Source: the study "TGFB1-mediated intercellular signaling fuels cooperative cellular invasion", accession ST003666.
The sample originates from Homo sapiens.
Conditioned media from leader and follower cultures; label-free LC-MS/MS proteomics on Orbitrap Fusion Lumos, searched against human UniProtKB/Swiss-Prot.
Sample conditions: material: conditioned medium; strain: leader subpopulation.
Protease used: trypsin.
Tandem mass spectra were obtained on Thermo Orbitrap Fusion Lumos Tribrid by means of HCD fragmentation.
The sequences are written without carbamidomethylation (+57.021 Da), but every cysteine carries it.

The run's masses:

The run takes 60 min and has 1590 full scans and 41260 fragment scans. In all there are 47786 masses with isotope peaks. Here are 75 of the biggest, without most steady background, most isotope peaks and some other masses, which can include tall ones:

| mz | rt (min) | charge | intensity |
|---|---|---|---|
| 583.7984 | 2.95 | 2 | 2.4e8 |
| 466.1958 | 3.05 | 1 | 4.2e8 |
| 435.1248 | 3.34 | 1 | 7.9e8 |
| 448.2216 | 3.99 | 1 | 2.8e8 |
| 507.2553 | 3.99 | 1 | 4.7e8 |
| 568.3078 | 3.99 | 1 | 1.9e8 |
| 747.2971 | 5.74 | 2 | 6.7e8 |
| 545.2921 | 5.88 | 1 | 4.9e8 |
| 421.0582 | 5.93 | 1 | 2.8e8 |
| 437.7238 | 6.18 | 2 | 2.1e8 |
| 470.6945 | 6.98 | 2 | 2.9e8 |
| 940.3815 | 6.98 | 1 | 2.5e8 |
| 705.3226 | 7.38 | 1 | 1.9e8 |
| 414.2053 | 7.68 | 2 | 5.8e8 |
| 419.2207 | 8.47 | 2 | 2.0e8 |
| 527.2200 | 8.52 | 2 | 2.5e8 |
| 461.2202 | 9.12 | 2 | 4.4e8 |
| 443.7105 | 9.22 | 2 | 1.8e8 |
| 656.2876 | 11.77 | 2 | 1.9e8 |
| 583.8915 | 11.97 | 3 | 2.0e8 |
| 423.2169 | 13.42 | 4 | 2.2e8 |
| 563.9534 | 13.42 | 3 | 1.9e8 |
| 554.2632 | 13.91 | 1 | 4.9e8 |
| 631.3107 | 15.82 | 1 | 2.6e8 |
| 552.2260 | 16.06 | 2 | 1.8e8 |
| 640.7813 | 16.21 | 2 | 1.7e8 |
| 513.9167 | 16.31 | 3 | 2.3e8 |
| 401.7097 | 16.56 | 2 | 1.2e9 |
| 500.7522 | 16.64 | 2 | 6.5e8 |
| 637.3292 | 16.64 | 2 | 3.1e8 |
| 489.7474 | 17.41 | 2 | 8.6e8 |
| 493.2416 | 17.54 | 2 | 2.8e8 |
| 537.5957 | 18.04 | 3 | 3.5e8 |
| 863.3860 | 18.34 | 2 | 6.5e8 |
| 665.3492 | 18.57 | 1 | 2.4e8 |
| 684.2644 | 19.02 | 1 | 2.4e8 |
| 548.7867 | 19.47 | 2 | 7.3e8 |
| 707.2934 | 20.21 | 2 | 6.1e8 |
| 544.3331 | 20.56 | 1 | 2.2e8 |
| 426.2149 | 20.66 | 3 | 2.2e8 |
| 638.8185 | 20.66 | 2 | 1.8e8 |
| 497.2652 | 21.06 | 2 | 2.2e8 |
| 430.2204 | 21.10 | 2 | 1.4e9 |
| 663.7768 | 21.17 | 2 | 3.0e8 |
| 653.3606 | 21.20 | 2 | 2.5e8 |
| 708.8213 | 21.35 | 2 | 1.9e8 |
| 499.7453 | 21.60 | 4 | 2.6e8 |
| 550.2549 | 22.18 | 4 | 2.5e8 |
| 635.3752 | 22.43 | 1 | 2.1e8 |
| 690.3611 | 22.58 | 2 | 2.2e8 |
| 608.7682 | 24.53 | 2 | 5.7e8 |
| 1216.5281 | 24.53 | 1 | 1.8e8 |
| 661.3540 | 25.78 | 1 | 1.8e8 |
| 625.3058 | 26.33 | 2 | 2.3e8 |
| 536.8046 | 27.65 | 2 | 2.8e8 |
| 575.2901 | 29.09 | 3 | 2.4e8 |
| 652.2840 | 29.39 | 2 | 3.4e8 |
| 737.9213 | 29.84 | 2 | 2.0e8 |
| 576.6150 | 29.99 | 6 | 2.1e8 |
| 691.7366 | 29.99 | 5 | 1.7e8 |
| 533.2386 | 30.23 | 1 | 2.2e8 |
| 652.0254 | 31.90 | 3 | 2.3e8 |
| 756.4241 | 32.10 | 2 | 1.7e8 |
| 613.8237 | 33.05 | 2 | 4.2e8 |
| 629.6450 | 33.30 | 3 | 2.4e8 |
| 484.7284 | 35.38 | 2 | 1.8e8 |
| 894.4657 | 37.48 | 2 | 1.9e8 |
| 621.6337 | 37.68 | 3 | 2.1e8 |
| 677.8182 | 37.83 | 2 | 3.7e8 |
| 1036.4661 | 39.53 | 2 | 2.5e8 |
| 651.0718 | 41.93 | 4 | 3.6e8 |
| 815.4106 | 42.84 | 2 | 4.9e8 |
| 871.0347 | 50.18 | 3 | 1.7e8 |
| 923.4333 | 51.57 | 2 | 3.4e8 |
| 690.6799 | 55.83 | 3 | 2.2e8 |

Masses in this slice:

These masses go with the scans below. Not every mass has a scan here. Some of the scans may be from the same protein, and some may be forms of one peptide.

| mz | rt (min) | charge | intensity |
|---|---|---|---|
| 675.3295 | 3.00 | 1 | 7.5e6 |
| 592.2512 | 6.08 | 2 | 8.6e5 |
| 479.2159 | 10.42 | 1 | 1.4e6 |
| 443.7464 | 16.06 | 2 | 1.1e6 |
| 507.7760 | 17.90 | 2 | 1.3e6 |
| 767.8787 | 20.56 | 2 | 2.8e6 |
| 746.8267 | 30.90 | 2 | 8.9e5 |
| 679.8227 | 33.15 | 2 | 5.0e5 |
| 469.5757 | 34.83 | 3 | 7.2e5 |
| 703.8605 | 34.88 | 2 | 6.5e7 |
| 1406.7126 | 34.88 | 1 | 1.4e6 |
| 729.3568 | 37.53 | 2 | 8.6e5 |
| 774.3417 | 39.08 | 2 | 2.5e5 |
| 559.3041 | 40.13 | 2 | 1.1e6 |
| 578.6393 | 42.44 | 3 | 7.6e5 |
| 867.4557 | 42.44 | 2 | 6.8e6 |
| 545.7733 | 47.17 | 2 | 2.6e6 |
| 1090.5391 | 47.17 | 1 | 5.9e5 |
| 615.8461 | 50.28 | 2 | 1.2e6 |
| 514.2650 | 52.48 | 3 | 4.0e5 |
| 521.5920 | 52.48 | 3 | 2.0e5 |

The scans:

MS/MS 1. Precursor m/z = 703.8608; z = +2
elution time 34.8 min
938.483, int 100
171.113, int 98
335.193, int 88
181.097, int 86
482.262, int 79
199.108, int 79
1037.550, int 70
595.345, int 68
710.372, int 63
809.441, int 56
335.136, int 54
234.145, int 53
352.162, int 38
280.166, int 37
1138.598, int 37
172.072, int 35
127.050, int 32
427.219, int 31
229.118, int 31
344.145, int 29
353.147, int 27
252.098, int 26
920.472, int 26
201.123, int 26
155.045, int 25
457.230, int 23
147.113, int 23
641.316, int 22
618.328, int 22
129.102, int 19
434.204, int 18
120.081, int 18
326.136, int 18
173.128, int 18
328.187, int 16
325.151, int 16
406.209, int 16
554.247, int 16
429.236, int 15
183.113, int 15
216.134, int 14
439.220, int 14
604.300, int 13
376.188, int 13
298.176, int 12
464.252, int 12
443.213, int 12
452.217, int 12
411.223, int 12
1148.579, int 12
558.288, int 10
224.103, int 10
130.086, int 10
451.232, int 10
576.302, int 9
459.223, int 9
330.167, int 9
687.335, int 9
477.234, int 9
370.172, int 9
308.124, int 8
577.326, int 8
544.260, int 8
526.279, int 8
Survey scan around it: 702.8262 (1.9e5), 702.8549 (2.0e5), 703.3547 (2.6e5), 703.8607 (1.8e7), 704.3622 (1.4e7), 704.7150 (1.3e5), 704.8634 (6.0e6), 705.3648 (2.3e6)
Call: GNPTVEVDLFTSK
P(correct): 99%
Protein: Alpha-enolase (ENO1, P06733)
Marked peaks:
mz,ion
147.11,y1
234.15,y2
335.19,y3
482.26,y4
595.35,y5
710.37,y6
809.44,y7
938.48,y8
1037.55,y9
1138.60,y10
618.33,y11 2+
172.07,b2
370.17,b4
129.10,y1-H2O
130.09,y1-NH3
216.13,y2-H2O
464.25,y4-H2O
920.47,y8-H2O
155.05,b2-NH3
252.10,b3-NH3
352.16,b4-H2O
353.15,b4-NH3
451.23,b5-H2O
452.22,b5-NH3
171.11,int(PT-CO)
173.13,int(TV-CO)
181.10,int(PT-H2O)
183.11,int(TV-H2O)
199.11,int(PT)
201.12,int(TV)
229.12,int(VE)
280.17,int(PTV-H2O)
298.18,int(PTV)
326.14,int(EVD-H2O)
328.19,int(VEV)
330.17,int(TVE)
344.15,int(EVD)
376.19,int(DLF)
427.22,int(PTVE)
429.24,int(TVEV)
443.21,int(VEVD)
457.23,int(EVDL)
477.23,int(DLFT)
641.32,int(PTVEVD)
120.08,F immonium

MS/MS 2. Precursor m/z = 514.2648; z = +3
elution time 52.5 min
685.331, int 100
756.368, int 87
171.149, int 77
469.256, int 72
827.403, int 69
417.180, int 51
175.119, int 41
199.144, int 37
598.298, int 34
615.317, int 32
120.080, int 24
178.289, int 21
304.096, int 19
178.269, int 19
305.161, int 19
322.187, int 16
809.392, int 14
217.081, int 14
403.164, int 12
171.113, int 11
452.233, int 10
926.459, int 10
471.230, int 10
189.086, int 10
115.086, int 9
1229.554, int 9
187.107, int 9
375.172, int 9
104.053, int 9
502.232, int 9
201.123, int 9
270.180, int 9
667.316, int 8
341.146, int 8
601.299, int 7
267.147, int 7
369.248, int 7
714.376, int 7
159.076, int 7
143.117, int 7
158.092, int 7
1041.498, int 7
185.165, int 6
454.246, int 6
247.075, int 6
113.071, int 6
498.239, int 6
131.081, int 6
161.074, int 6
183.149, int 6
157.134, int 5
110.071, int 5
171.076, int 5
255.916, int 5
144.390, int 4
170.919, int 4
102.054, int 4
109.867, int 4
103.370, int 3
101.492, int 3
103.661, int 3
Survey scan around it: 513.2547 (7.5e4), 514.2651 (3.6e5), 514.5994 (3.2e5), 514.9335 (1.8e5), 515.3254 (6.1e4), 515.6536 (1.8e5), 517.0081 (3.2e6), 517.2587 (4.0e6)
Call: VVIGMDVAASEFFR
P(correct): 99%
Protein: Alpha-enolase (ENO1, P06733)
Marked peaks:
mz,ion
175.12,y1
322.19,y2
469.26,y3
598.30,y4
685.33,y5
756.37,y6
827.40,y7
1041.50,y9
1229.55,y11
199.14,b2
369.25,b4
615.32,b6
714.38,b7
158.09,y1-NH3
305.16,y2-NH3
452.23,y3-NH3
667.32,y5-H2O
809.39,y7-H2O
171.15,a2
131.08,int(AS-CO)
143.12,int(IG-CO)
159.08,int(AS)
171.11,int(IG)
189.09,int(SE-CO)
217.08,int(SE)
247.08,int(MD)
270.18,int(VIG)
304.10,int(GMD)
403.16,int(GMDV)
417.18,int(IGMD)
102.05,E immonium
104.05,M immonium
120.08,F immonium

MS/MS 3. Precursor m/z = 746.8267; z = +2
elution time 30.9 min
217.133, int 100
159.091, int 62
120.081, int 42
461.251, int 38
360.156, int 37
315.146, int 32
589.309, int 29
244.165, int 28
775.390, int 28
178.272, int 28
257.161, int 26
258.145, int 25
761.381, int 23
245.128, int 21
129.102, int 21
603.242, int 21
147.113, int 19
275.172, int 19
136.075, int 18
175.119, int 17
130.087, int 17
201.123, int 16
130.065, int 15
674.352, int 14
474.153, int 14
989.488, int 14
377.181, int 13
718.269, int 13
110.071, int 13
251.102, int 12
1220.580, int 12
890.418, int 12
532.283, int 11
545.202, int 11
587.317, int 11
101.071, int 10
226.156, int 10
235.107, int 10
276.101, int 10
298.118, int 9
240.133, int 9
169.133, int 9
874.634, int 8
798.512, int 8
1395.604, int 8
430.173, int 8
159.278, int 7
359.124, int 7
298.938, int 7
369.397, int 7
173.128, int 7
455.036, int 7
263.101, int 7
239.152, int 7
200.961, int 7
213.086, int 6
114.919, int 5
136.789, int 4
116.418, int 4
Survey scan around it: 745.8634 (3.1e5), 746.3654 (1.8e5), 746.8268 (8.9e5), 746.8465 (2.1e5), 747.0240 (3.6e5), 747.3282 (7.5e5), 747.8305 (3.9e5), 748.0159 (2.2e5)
Call: PFDQDDWGAWQK
P(correct): 99%
Protein: Alpha-enolase (ENO1, P06733)
Marked peaks:
mz,ion
147.11,y1
275.17,y2
461.25,y3
532.28,y4
589.31,y5
775.39,y6
890.42,y7
1395.60,y11
245.13,b2
360.16,b3
603.24,b5
718.27,b6
129.10,y1-H2O
130.09,y1-NH3
257.16,y2-H2O
258.15,y2-NH3
217.13,a2
235.11,int(FD-CO)
263.10,int(FD)
315.15,int(WQ)
430.17,int(DWGA)
545.20,int(QDDW)
101.07,Q immonium
120.08,F immonium
159.09,W immonium

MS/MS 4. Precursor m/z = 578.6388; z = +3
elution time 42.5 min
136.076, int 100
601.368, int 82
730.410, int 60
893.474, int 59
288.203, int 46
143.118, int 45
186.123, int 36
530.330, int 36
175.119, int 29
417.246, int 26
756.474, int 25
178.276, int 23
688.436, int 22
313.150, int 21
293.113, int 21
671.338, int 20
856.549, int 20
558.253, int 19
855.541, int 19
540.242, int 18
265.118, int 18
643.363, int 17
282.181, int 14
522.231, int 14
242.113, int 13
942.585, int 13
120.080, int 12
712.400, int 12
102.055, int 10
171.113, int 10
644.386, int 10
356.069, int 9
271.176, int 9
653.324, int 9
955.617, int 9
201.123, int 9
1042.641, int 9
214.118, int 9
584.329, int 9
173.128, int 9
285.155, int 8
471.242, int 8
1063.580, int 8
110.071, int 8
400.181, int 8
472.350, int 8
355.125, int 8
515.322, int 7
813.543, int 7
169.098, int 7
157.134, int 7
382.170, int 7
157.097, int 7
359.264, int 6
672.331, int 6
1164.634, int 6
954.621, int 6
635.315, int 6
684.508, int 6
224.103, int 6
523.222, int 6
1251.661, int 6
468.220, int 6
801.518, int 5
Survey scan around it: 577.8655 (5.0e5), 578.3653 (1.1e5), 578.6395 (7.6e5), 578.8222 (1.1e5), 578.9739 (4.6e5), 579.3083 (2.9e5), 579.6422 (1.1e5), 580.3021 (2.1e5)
Call: AVPSGASTGIYEALELR
P(correct): 99%
Protein: Alpha-enolase (ENO1, P06733) (or a close relative)
Marked peaks:
mz,ion
175.12,y1
288.20,y2
417.25,y3
530.33,y4
601.37,y5
730.41,y6
893.47,y7
1063.58,y9
1164.63,y10
1251.66,y11
171.11,b2
671.34,b8
271.18,y2-NH3
712.40,y6-H2O
653.32,b8-H2O
143.12,a2
224.10,int(PSG-H2O)
242.11,int(PSG)
265.12,int(YE-CO)
293.11,int(YE)
313.15,int(PSGA)
400.18,int(PSGAS)
102.06,E immonium
136.08,Y immonium

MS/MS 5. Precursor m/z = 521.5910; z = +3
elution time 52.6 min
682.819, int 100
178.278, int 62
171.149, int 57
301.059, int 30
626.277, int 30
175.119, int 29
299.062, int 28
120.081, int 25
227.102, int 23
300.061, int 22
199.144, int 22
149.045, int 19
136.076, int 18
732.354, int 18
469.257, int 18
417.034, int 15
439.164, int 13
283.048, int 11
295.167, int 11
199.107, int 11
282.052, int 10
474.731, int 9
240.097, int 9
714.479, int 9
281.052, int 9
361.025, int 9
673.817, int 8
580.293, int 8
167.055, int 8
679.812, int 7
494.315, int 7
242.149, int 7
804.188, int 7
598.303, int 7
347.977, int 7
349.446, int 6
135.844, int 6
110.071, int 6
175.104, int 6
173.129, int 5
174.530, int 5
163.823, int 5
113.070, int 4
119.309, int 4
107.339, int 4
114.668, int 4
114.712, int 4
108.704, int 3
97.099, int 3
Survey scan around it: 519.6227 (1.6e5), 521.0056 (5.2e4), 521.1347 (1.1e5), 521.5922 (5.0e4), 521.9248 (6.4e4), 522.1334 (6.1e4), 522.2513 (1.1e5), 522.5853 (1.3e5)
Call: VVIGMDVAASEFFR plus a sodium ion in place of a proton (+21.982 Da), site not determined
P(correct): 40%
Protein: Alpha-enolase (ENO1, P06733), if the peptide is right
Marked peaks:
mz,ion
175.12,y1
469.26,y3
474.73,y8 2+
626.28,y11 2+
682.82,y12 2+
732.35,y13 2+
199.14,b2
673.82,y12-H2O 2+
171.15,a2
242.15,int(VAA)
120.08,F immonium

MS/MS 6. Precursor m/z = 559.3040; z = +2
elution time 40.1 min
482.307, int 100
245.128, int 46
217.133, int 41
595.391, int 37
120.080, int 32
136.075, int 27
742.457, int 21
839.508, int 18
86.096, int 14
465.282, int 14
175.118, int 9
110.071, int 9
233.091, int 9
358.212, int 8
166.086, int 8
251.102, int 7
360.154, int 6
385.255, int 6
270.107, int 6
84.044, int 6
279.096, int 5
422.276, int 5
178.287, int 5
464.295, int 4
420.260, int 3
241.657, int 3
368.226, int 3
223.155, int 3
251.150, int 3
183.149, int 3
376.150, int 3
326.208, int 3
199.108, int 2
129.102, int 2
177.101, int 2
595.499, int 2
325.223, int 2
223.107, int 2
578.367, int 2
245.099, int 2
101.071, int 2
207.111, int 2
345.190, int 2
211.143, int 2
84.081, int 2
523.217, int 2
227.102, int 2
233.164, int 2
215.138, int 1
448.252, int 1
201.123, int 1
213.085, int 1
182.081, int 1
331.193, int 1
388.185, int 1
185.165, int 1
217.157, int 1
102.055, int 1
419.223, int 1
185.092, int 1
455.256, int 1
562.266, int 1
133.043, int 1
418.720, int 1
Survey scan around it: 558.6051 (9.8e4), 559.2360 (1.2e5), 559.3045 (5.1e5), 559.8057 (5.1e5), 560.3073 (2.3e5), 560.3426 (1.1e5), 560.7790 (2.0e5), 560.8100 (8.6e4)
Call: YDPFLPPLR
P(correct): 99%
Protein: Carbonic anhydrase-related protein 11 (CA11, O75493)
Marked peaks:
mz,ion
175.12,y1
385.26,y3
482.31,y4
241.66,y4 2+
595.39,y5
742.46,y6
839.51,y7
420.26,y7 2+
279.10,b2
376.15,b3
523.22,b4
368.23,y3-NH3
464.30,y4-H2O
465.28,y4-NH3
578.37,y5-NH3
251.10,a2
183.15,int(LP-CO)
185.09,int(DP-CO)
211.14,int(LP)
213.09,int(DP)
217.13,int(PF-CO)
245.13,int(PF)
358.21,int(PFL)
360.15,int(DPF)
86.10,L/I immonium
120.08,F immonium
136.08,Y immonium

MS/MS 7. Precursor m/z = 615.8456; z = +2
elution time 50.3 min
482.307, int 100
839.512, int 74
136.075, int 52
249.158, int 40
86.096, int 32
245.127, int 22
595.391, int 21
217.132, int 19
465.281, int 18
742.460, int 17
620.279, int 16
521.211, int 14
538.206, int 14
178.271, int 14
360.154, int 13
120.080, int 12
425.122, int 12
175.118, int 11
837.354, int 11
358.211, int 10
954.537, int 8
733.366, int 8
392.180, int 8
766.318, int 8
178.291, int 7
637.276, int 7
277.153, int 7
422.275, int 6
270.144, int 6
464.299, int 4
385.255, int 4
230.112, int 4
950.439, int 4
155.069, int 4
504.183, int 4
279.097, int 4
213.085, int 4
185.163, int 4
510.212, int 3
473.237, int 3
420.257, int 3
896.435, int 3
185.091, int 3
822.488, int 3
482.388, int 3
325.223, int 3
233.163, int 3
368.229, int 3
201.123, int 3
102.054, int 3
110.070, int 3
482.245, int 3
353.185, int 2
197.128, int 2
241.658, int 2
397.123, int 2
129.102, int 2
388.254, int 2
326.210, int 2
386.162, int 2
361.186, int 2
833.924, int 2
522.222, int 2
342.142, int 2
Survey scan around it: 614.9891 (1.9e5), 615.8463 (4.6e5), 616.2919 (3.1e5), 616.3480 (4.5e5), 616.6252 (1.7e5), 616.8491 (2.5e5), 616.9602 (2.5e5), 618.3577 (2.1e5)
Relative to scan 6, the neutral mass is about 113.08 Da heavier. The peaks in common include scan 6's y1, y3, y4, y5, y6, y7 and y7 2+. Shifted by that mass: that scan's b2 to 392.18 (b3 here).
Call: LYDPFLPPLR
P(correct): 99%
Protein: Carbonic anhydrase-related protein 11 (CA11, O75493)
Marked peaks:
mz,ion
175.12,y1
385.26,y3
482.31,y4
595.39,y5
742.46,y6
839.51,y7
420.26,y7 2+
954.54,y8
277.15,b2
392.18,b3
368.23,y3-NH3
464.30,y4-H2O
465.28,y4-NH3
822.49,y7-NH3
249.16,a2
185.09,int(DP-CO)
213.09,int(DP)
217.13,int(PF-CO)
245.13,int(PF)
279.10,int(YD)
358.21,int(PFL)
360.15,int(DPF)
473.24,int(DPFL)
86.10,L/I immonium
120.08,F immonium
136.08,Y immonium

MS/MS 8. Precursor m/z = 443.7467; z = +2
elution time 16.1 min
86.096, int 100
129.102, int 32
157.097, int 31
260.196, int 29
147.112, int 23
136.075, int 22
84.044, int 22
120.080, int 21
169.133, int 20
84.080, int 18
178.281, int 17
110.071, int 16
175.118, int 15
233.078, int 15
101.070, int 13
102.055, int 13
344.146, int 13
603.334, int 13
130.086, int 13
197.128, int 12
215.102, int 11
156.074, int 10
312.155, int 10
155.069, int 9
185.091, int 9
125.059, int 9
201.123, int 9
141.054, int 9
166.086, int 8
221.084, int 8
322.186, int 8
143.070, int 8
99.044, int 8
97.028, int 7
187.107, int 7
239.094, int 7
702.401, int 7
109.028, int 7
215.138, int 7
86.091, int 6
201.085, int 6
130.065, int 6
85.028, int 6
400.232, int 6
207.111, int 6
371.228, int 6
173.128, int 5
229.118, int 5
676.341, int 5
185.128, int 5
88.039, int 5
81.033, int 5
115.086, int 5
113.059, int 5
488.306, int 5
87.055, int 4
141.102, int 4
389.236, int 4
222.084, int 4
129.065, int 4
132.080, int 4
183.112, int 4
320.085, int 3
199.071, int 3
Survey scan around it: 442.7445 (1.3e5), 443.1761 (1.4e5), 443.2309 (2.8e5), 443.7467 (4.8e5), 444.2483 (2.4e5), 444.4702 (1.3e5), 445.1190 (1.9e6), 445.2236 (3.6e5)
Call: SPVDVELK
P(correct): 99%
Protein: Carbonic anhydrase-related protein 11 (CA11, O75493)
Marked peaks:
mz,ion
147.11,y1
260.20,y2
389.24,y3
488.31,y4
603.33,y5
702.40,y6
400.23,y7 2+
185.09,b2
129.10,y1-H2O
130.09,y1-NH3
371.23,y3-H2O
157.10,a2
312.16,int(PVD)
344.15,int(DVE)
84.04,E-H2O immonium
84.08,K-NH3 immonium
86.10,L/I immonium
88.04,D immonium
102.06,E immonium

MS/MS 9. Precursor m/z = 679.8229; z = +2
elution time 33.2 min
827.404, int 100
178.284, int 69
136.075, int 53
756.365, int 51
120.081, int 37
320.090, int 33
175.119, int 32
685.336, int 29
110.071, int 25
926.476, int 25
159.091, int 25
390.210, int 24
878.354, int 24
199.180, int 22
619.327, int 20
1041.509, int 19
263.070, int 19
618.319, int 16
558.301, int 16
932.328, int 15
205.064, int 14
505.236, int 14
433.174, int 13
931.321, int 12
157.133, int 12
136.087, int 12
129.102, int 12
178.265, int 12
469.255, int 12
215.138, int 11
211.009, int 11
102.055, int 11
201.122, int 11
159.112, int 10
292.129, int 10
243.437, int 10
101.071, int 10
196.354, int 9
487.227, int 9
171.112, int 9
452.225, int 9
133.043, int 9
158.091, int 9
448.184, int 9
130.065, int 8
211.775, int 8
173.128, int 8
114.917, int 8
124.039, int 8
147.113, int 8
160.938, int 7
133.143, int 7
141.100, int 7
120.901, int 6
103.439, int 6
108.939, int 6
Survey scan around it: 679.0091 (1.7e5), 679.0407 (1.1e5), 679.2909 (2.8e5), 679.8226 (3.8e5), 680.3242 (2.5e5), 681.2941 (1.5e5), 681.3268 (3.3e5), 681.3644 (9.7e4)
Compared with scan 2, the neutral mass is about 182.14 Da lighter. Shared peaks include scan 2's y1, y3, y5, y6, y7 and y9. Moved by the same mass: that scan's b6 to 433.17 (b4 here).
Call: IGM[Oxidation]DVAASEFFR
P(correct): 99%
Protein: Alpha-enolase (ENO1, P06733)
Marked peaks:
mz,ion
175.12,y1
469.26,y3
685.34,y5
756.37,y6
827.40,y7
926.48,y8
1041.51,y9
171.11,b2
433.17,b4
158.09,y1-NH3
452.23,y3-NH3
320.09,int(GM[Oxidation]D)
102.06,E immonium
120.08,F immonium

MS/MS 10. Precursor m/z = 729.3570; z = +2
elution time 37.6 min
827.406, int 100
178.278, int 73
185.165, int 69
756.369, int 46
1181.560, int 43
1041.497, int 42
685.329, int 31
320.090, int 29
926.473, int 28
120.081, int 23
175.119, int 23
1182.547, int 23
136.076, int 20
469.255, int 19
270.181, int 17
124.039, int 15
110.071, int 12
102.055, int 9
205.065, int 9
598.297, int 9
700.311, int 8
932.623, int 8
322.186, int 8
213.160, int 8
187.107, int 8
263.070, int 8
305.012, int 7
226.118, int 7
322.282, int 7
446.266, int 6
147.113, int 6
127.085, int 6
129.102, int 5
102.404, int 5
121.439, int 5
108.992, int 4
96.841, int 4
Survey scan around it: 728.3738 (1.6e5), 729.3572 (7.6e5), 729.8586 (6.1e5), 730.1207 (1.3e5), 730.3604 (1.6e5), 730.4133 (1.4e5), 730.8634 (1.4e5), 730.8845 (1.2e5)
Against scan 9, the neutral mass is about 99.07 Da heavier. The peaks in common include that scan's y1, y3, y5, y6, y7, y8 and y9. Moved by the same mass: scan 9's b2 to 270.18 (b3 here).
Call: VIGM[Oxidation]DVAASEFFR
P(correct): 99%
Protein: Alpha-enolase (ENO1, P06733)
Marked peaks:
mz,ion
175.12,y1
322.19,y2
469.26,y3
598.30,y4
685.33,y5
756.37,y6
827.41,y7
926.47,y8
1041.50,y9
213.16,b2
270.18,b3
1181.56,y11-CH4SO
185.17,a2
205.07,int(GM[Oxidation])
263.07,int(M[Oxidation]D)
320.09,int(GM[Oxidation]D)
102.06,E immonium
120.08,F immonium

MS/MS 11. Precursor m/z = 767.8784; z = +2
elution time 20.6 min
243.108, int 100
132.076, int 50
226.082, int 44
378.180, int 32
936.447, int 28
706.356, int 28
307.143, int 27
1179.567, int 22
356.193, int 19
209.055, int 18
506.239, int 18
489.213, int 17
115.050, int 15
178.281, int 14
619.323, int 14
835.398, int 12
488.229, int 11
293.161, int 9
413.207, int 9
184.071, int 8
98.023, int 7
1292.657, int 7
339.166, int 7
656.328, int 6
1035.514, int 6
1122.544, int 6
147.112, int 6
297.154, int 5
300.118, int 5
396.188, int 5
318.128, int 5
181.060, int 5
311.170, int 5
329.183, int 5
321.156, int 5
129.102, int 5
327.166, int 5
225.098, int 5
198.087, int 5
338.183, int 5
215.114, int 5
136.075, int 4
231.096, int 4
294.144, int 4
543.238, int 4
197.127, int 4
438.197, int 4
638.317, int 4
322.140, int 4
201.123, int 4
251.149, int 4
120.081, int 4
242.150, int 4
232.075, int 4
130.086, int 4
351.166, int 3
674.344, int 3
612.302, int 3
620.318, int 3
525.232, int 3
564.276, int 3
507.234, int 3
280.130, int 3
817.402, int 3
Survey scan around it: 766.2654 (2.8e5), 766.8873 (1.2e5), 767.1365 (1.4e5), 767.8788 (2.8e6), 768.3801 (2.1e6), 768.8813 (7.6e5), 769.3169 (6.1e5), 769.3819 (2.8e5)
Call: NQIGSVTESIQACK
P(correct): 50%
Not ruled out: NQIGSVTESLQACK [50%]
The sequence fits with Ile and with Leu.
Protein: Alpha-enolase (ENO1, P06733) (or a close relative)
Marked peaks for the first candidate:
mz,ion
147.11,y1
307.14,y2
378.18,y3
506.24,y4
619.32,y5
706.36,y6
835.40,y7
936.45,y8
1035.51,y9
1122.54,y10
1179.57,y11
1292.66,y12
243.11,b2
356.19,b3
129.10,y1-H2O
130.09,y1-NH3
488.23,y4-H2O
489.21,y4-NH3
638.32,y12-NH3 2+
225.10,b2-H2O
226.08,b2-NH3
338.18,b3-H2O
339.17,b3-NH3
396.19,b4-NH3
215.11,a2
201.12,int(VT)
231.10,int(TE)
232.08,int(AC)
242.15,int(QI)
300.12,int(TES-H2O)
311.17,int(SIQ-H2O)
318.13,int(TES)
329.18,int(SIQ)

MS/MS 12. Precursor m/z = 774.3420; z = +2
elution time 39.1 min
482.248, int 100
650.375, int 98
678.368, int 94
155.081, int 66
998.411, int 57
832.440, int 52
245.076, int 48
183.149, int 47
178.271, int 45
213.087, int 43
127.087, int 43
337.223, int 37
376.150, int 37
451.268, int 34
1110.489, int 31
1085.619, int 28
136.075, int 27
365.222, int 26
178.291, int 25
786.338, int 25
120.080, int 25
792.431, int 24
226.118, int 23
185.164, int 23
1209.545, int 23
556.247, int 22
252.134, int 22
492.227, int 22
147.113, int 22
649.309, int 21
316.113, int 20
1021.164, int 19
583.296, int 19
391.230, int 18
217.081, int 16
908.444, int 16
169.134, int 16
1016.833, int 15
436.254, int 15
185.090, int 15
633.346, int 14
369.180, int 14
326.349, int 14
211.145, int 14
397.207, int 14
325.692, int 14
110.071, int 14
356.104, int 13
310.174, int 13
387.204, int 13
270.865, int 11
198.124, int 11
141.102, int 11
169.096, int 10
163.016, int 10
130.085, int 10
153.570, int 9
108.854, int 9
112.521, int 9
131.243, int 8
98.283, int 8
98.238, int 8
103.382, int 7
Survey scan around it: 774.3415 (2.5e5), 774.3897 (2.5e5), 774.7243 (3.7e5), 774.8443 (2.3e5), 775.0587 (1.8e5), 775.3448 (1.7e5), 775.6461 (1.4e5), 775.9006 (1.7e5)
Call: GPAPDPEDWWSYK
P(correct): 90%
Protein: Carbonic anhydrase-related protein 11 (CA11, O75493)
Marked peaks:
mz,ion
147.11,y1
310.17,y2
397.21,y3
1110.49,y8
155.08,b2
226.12,b3
130.09,y1-NH3
127.09,a2
198.12,a3
136.08,Y immonium

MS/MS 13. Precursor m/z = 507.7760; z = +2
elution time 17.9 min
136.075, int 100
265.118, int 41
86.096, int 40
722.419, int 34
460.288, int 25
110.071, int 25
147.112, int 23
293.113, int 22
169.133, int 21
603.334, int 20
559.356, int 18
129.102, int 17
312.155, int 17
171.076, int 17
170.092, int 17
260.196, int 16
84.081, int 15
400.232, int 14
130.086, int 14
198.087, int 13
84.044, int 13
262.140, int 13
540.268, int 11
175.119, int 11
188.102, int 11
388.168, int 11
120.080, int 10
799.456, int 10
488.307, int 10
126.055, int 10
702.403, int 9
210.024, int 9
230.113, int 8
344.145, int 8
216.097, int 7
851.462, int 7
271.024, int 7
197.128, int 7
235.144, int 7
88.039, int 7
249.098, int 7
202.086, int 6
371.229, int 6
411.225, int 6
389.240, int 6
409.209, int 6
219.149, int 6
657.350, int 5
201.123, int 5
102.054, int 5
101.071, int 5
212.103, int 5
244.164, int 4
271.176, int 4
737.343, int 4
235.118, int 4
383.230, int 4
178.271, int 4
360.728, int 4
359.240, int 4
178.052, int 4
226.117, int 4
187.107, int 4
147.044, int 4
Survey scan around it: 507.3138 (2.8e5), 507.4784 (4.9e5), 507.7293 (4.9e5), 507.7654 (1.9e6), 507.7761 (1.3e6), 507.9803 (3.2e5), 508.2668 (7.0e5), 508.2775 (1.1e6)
Compared with scan 8, the neutral mass is about 128.06 Da heavier. Shared peaks include that scan's y1, y2, y3, y4, y5, y6 and y7 2+.
Call: QSPVDVELK
P(correct): 99%
Protein: Carbonic anhydrase-related protein 11 (CA11, O75493)
Marked peaks:
mz,ion
147.11,y1
260.20,y2
389.24,y3
488.31,y4
603.33,y5
702.40,y6
799.46,y7
400.23,y7 2+
216.10,b2
129.10,y1-H2O
130.09,y1-NH3
371.23,y3-H2O
198.09,b2-H2O
737.34,b7-H2O
101.07,a1
188.10,a2
312.16,int(PVD)
344.15,int(DVE)
411.23,int(PVDV)
540.27,int(PVDVE)
84.04,E-H2O immonium
84.08,K-NH3 immonium
86.10,L/I immonium
88.04,D immonium
102.05,E immonium

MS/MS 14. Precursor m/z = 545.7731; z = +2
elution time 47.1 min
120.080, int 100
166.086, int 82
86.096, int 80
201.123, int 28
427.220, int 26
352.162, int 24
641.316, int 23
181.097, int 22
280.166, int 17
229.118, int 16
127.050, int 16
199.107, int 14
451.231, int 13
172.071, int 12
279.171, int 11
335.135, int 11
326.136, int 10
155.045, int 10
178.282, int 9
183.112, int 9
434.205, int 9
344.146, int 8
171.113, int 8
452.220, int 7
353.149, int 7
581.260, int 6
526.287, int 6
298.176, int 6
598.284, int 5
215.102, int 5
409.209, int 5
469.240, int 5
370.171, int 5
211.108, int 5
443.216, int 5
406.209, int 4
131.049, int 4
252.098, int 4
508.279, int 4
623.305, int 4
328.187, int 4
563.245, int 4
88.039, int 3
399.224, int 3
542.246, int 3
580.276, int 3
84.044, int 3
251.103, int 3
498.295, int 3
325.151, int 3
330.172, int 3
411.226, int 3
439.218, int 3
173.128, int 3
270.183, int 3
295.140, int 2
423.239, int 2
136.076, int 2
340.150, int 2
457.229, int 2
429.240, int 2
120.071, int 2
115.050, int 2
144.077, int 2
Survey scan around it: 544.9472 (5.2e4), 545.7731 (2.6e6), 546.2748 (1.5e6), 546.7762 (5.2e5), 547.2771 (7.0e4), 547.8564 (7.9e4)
Relative to scan 1, this peptide measures about 316.18 Da lighter. Recurring here: that scan's b2 and b4. Moved by the same mass: that scan's y4 to 166.09 (y1 here), y5 to 279.17 (y2 here).
Call: GNPTVEVDLF
P(correct): 99%
Protein: Alpha-enolase (ENO1, P06733)
Marked peaks:
mz,ion
166.09,y1
279.17,y2
172.07,b2
370.17,b4
469.24,b5
598.28,b6
155.05,b2-NH3
252.10,b3-NH3
352.16,b4-H2O
451.23,b5-H2O
580.28,b6-H2O
581.26,b6-NH3
144.08,a2
171.11,int(PT-CO)
173.13,int(TV-CO)
181.10,int(PT-H2O)
183.11,int(TV-H2O)
199.11,int(PT)
201.12,int(TV)
211.11,int(VE-H2O)
215.10,int(VD)
229.12,int(VE)
280.17,int(PTV-H2O)
298.18,int(PTV)
326.14,int(EVD-H2O)
328.19,int(VEV)
344.15,int(EVD)
427.22,int(PTVE)
443.22,int(VEVD)
457.23,int(EVDL)
526.29,int(PTVEV)
641.32,int(PTVEVD)
84.04,E-H2O immonium
86.10,L/I immonium
88.04,D immonium
120.08,F immonium

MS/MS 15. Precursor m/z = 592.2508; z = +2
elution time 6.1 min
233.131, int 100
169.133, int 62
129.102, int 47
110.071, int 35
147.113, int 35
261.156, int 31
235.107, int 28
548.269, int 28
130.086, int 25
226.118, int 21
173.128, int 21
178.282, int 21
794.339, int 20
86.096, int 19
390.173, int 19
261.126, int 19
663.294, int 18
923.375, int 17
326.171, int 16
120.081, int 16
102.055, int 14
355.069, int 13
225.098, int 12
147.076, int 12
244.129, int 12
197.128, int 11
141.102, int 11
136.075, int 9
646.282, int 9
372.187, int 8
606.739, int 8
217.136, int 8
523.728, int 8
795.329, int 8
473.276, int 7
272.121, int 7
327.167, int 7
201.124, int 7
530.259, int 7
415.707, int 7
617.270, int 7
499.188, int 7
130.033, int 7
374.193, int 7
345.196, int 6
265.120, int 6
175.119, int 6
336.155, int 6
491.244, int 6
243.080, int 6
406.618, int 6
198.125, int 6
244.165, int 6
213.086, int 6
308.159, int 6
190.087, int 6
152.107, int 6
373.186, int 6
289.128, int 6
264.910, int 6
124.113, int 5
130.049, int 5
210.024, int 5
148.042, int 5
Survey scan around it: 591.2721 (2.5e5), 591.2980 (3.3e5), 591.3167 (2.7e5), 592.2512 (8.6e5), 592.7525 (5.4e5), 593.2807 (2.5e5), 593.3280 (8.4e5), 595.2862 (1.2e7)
Call: M[Oxidation]IEMDGTENK
P(correct): 99%
Protein: Alpha-enolase (ENO1, P06733)
Marked peaks:
mz,ion
147.11,y1
261.16,y2
491.24,y4
548.27,y5
663.29,y6
794.34,y7
923.38,y8
261.13,b2
390.17,b3
129.10,y1-H2O
130.09,y1-NH3
244.13,y2-NH3
372.19,y3-H2O
530.26,y5-H2O
197.13,b2-CH4SO
326.17,b3-CH4SO
233.13,a2
86.10,L/I immonium
102.06,E immonium

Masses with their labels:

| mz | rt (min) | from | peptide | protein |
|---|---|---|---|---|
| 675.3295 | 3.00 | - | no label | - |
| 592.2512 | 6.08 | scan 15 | M[Oxidation]IEMDGTENK | ENO1 |
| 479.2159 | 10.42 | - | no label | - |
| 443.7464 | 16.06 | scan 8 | SPVDVELK | CA11 |
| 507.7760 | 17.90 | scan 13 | QSPVDVELK | CA11 |
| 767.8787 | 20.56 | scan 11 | NQIGSVTESIQACK (I or L uncertain) | ENO1 (or a close relative) |
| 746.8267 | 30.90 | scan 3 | PFDQDDWGAWQK | ENO1 |
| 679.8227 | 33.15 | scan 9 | IGM[Oxidation]DVAASEFFR | ENO1 |
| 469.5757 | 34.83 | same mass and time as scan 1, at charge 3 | GNPTVEVDLFTSK | ENO1 |
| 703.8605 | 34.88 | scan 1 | GNPTVEVDLFTSK | ENO1 |
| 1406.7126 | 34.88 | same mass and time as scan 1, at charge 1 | GNPTVEVDLFTSK | ENO1 |
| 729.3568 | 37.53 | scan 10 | VIGM[Oxidation]DVAASEFFR | ENO1 |
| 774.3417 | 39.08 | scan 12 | GPAPDPEDWWSYK | CA11 |
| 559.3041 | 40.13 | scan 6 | YDPFLPPLR | CA11 |
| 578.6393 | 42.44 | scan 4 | AVPSGASTGIYEALELR | ENO1 (or a close relative) |
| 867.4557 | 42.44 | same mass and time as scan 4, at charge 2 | AVPSGASTGIYEALELR | ENO1 (or a close relative) |
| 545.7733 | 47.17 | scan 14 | GNPTVEVDLF | ENO1 |
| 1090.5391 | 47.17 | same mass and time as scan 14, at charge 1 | GNPTVEVDLF | ENO1 |
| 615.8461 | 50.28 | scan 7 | LYDPFLPPLR | CA11 |
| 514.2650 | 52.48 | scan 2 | VVIGMDVAASEFFR | ENO1 |
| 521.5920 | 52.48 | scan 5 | VVIGMDVAASEFFR with a sodium ion in place of a proton (+21.982 Da); the site is not settled (only a guess) | ENO1, if the peptide is right |

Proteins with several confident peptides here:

- Scans 1, 2, 3, 4, 9, 10, 11, 14 and 15: 9 peptides of Alpha-enolase (ENO1, P06733). These scans cover residues 16-28, 34-50, 94-103, 240-253, 295-306 and 345-358 of its 434 residues. 2 of the peptides could also come from a close relative. Scan 5 may belong here too.
- Scans 6, 7, 8, 12 and 13: 5 peptides of Carbonic anhydrase-related protein 11 (CA11, O75493). These scans cover residues 26-38, 68-76 and 79-88 of its 328 residues.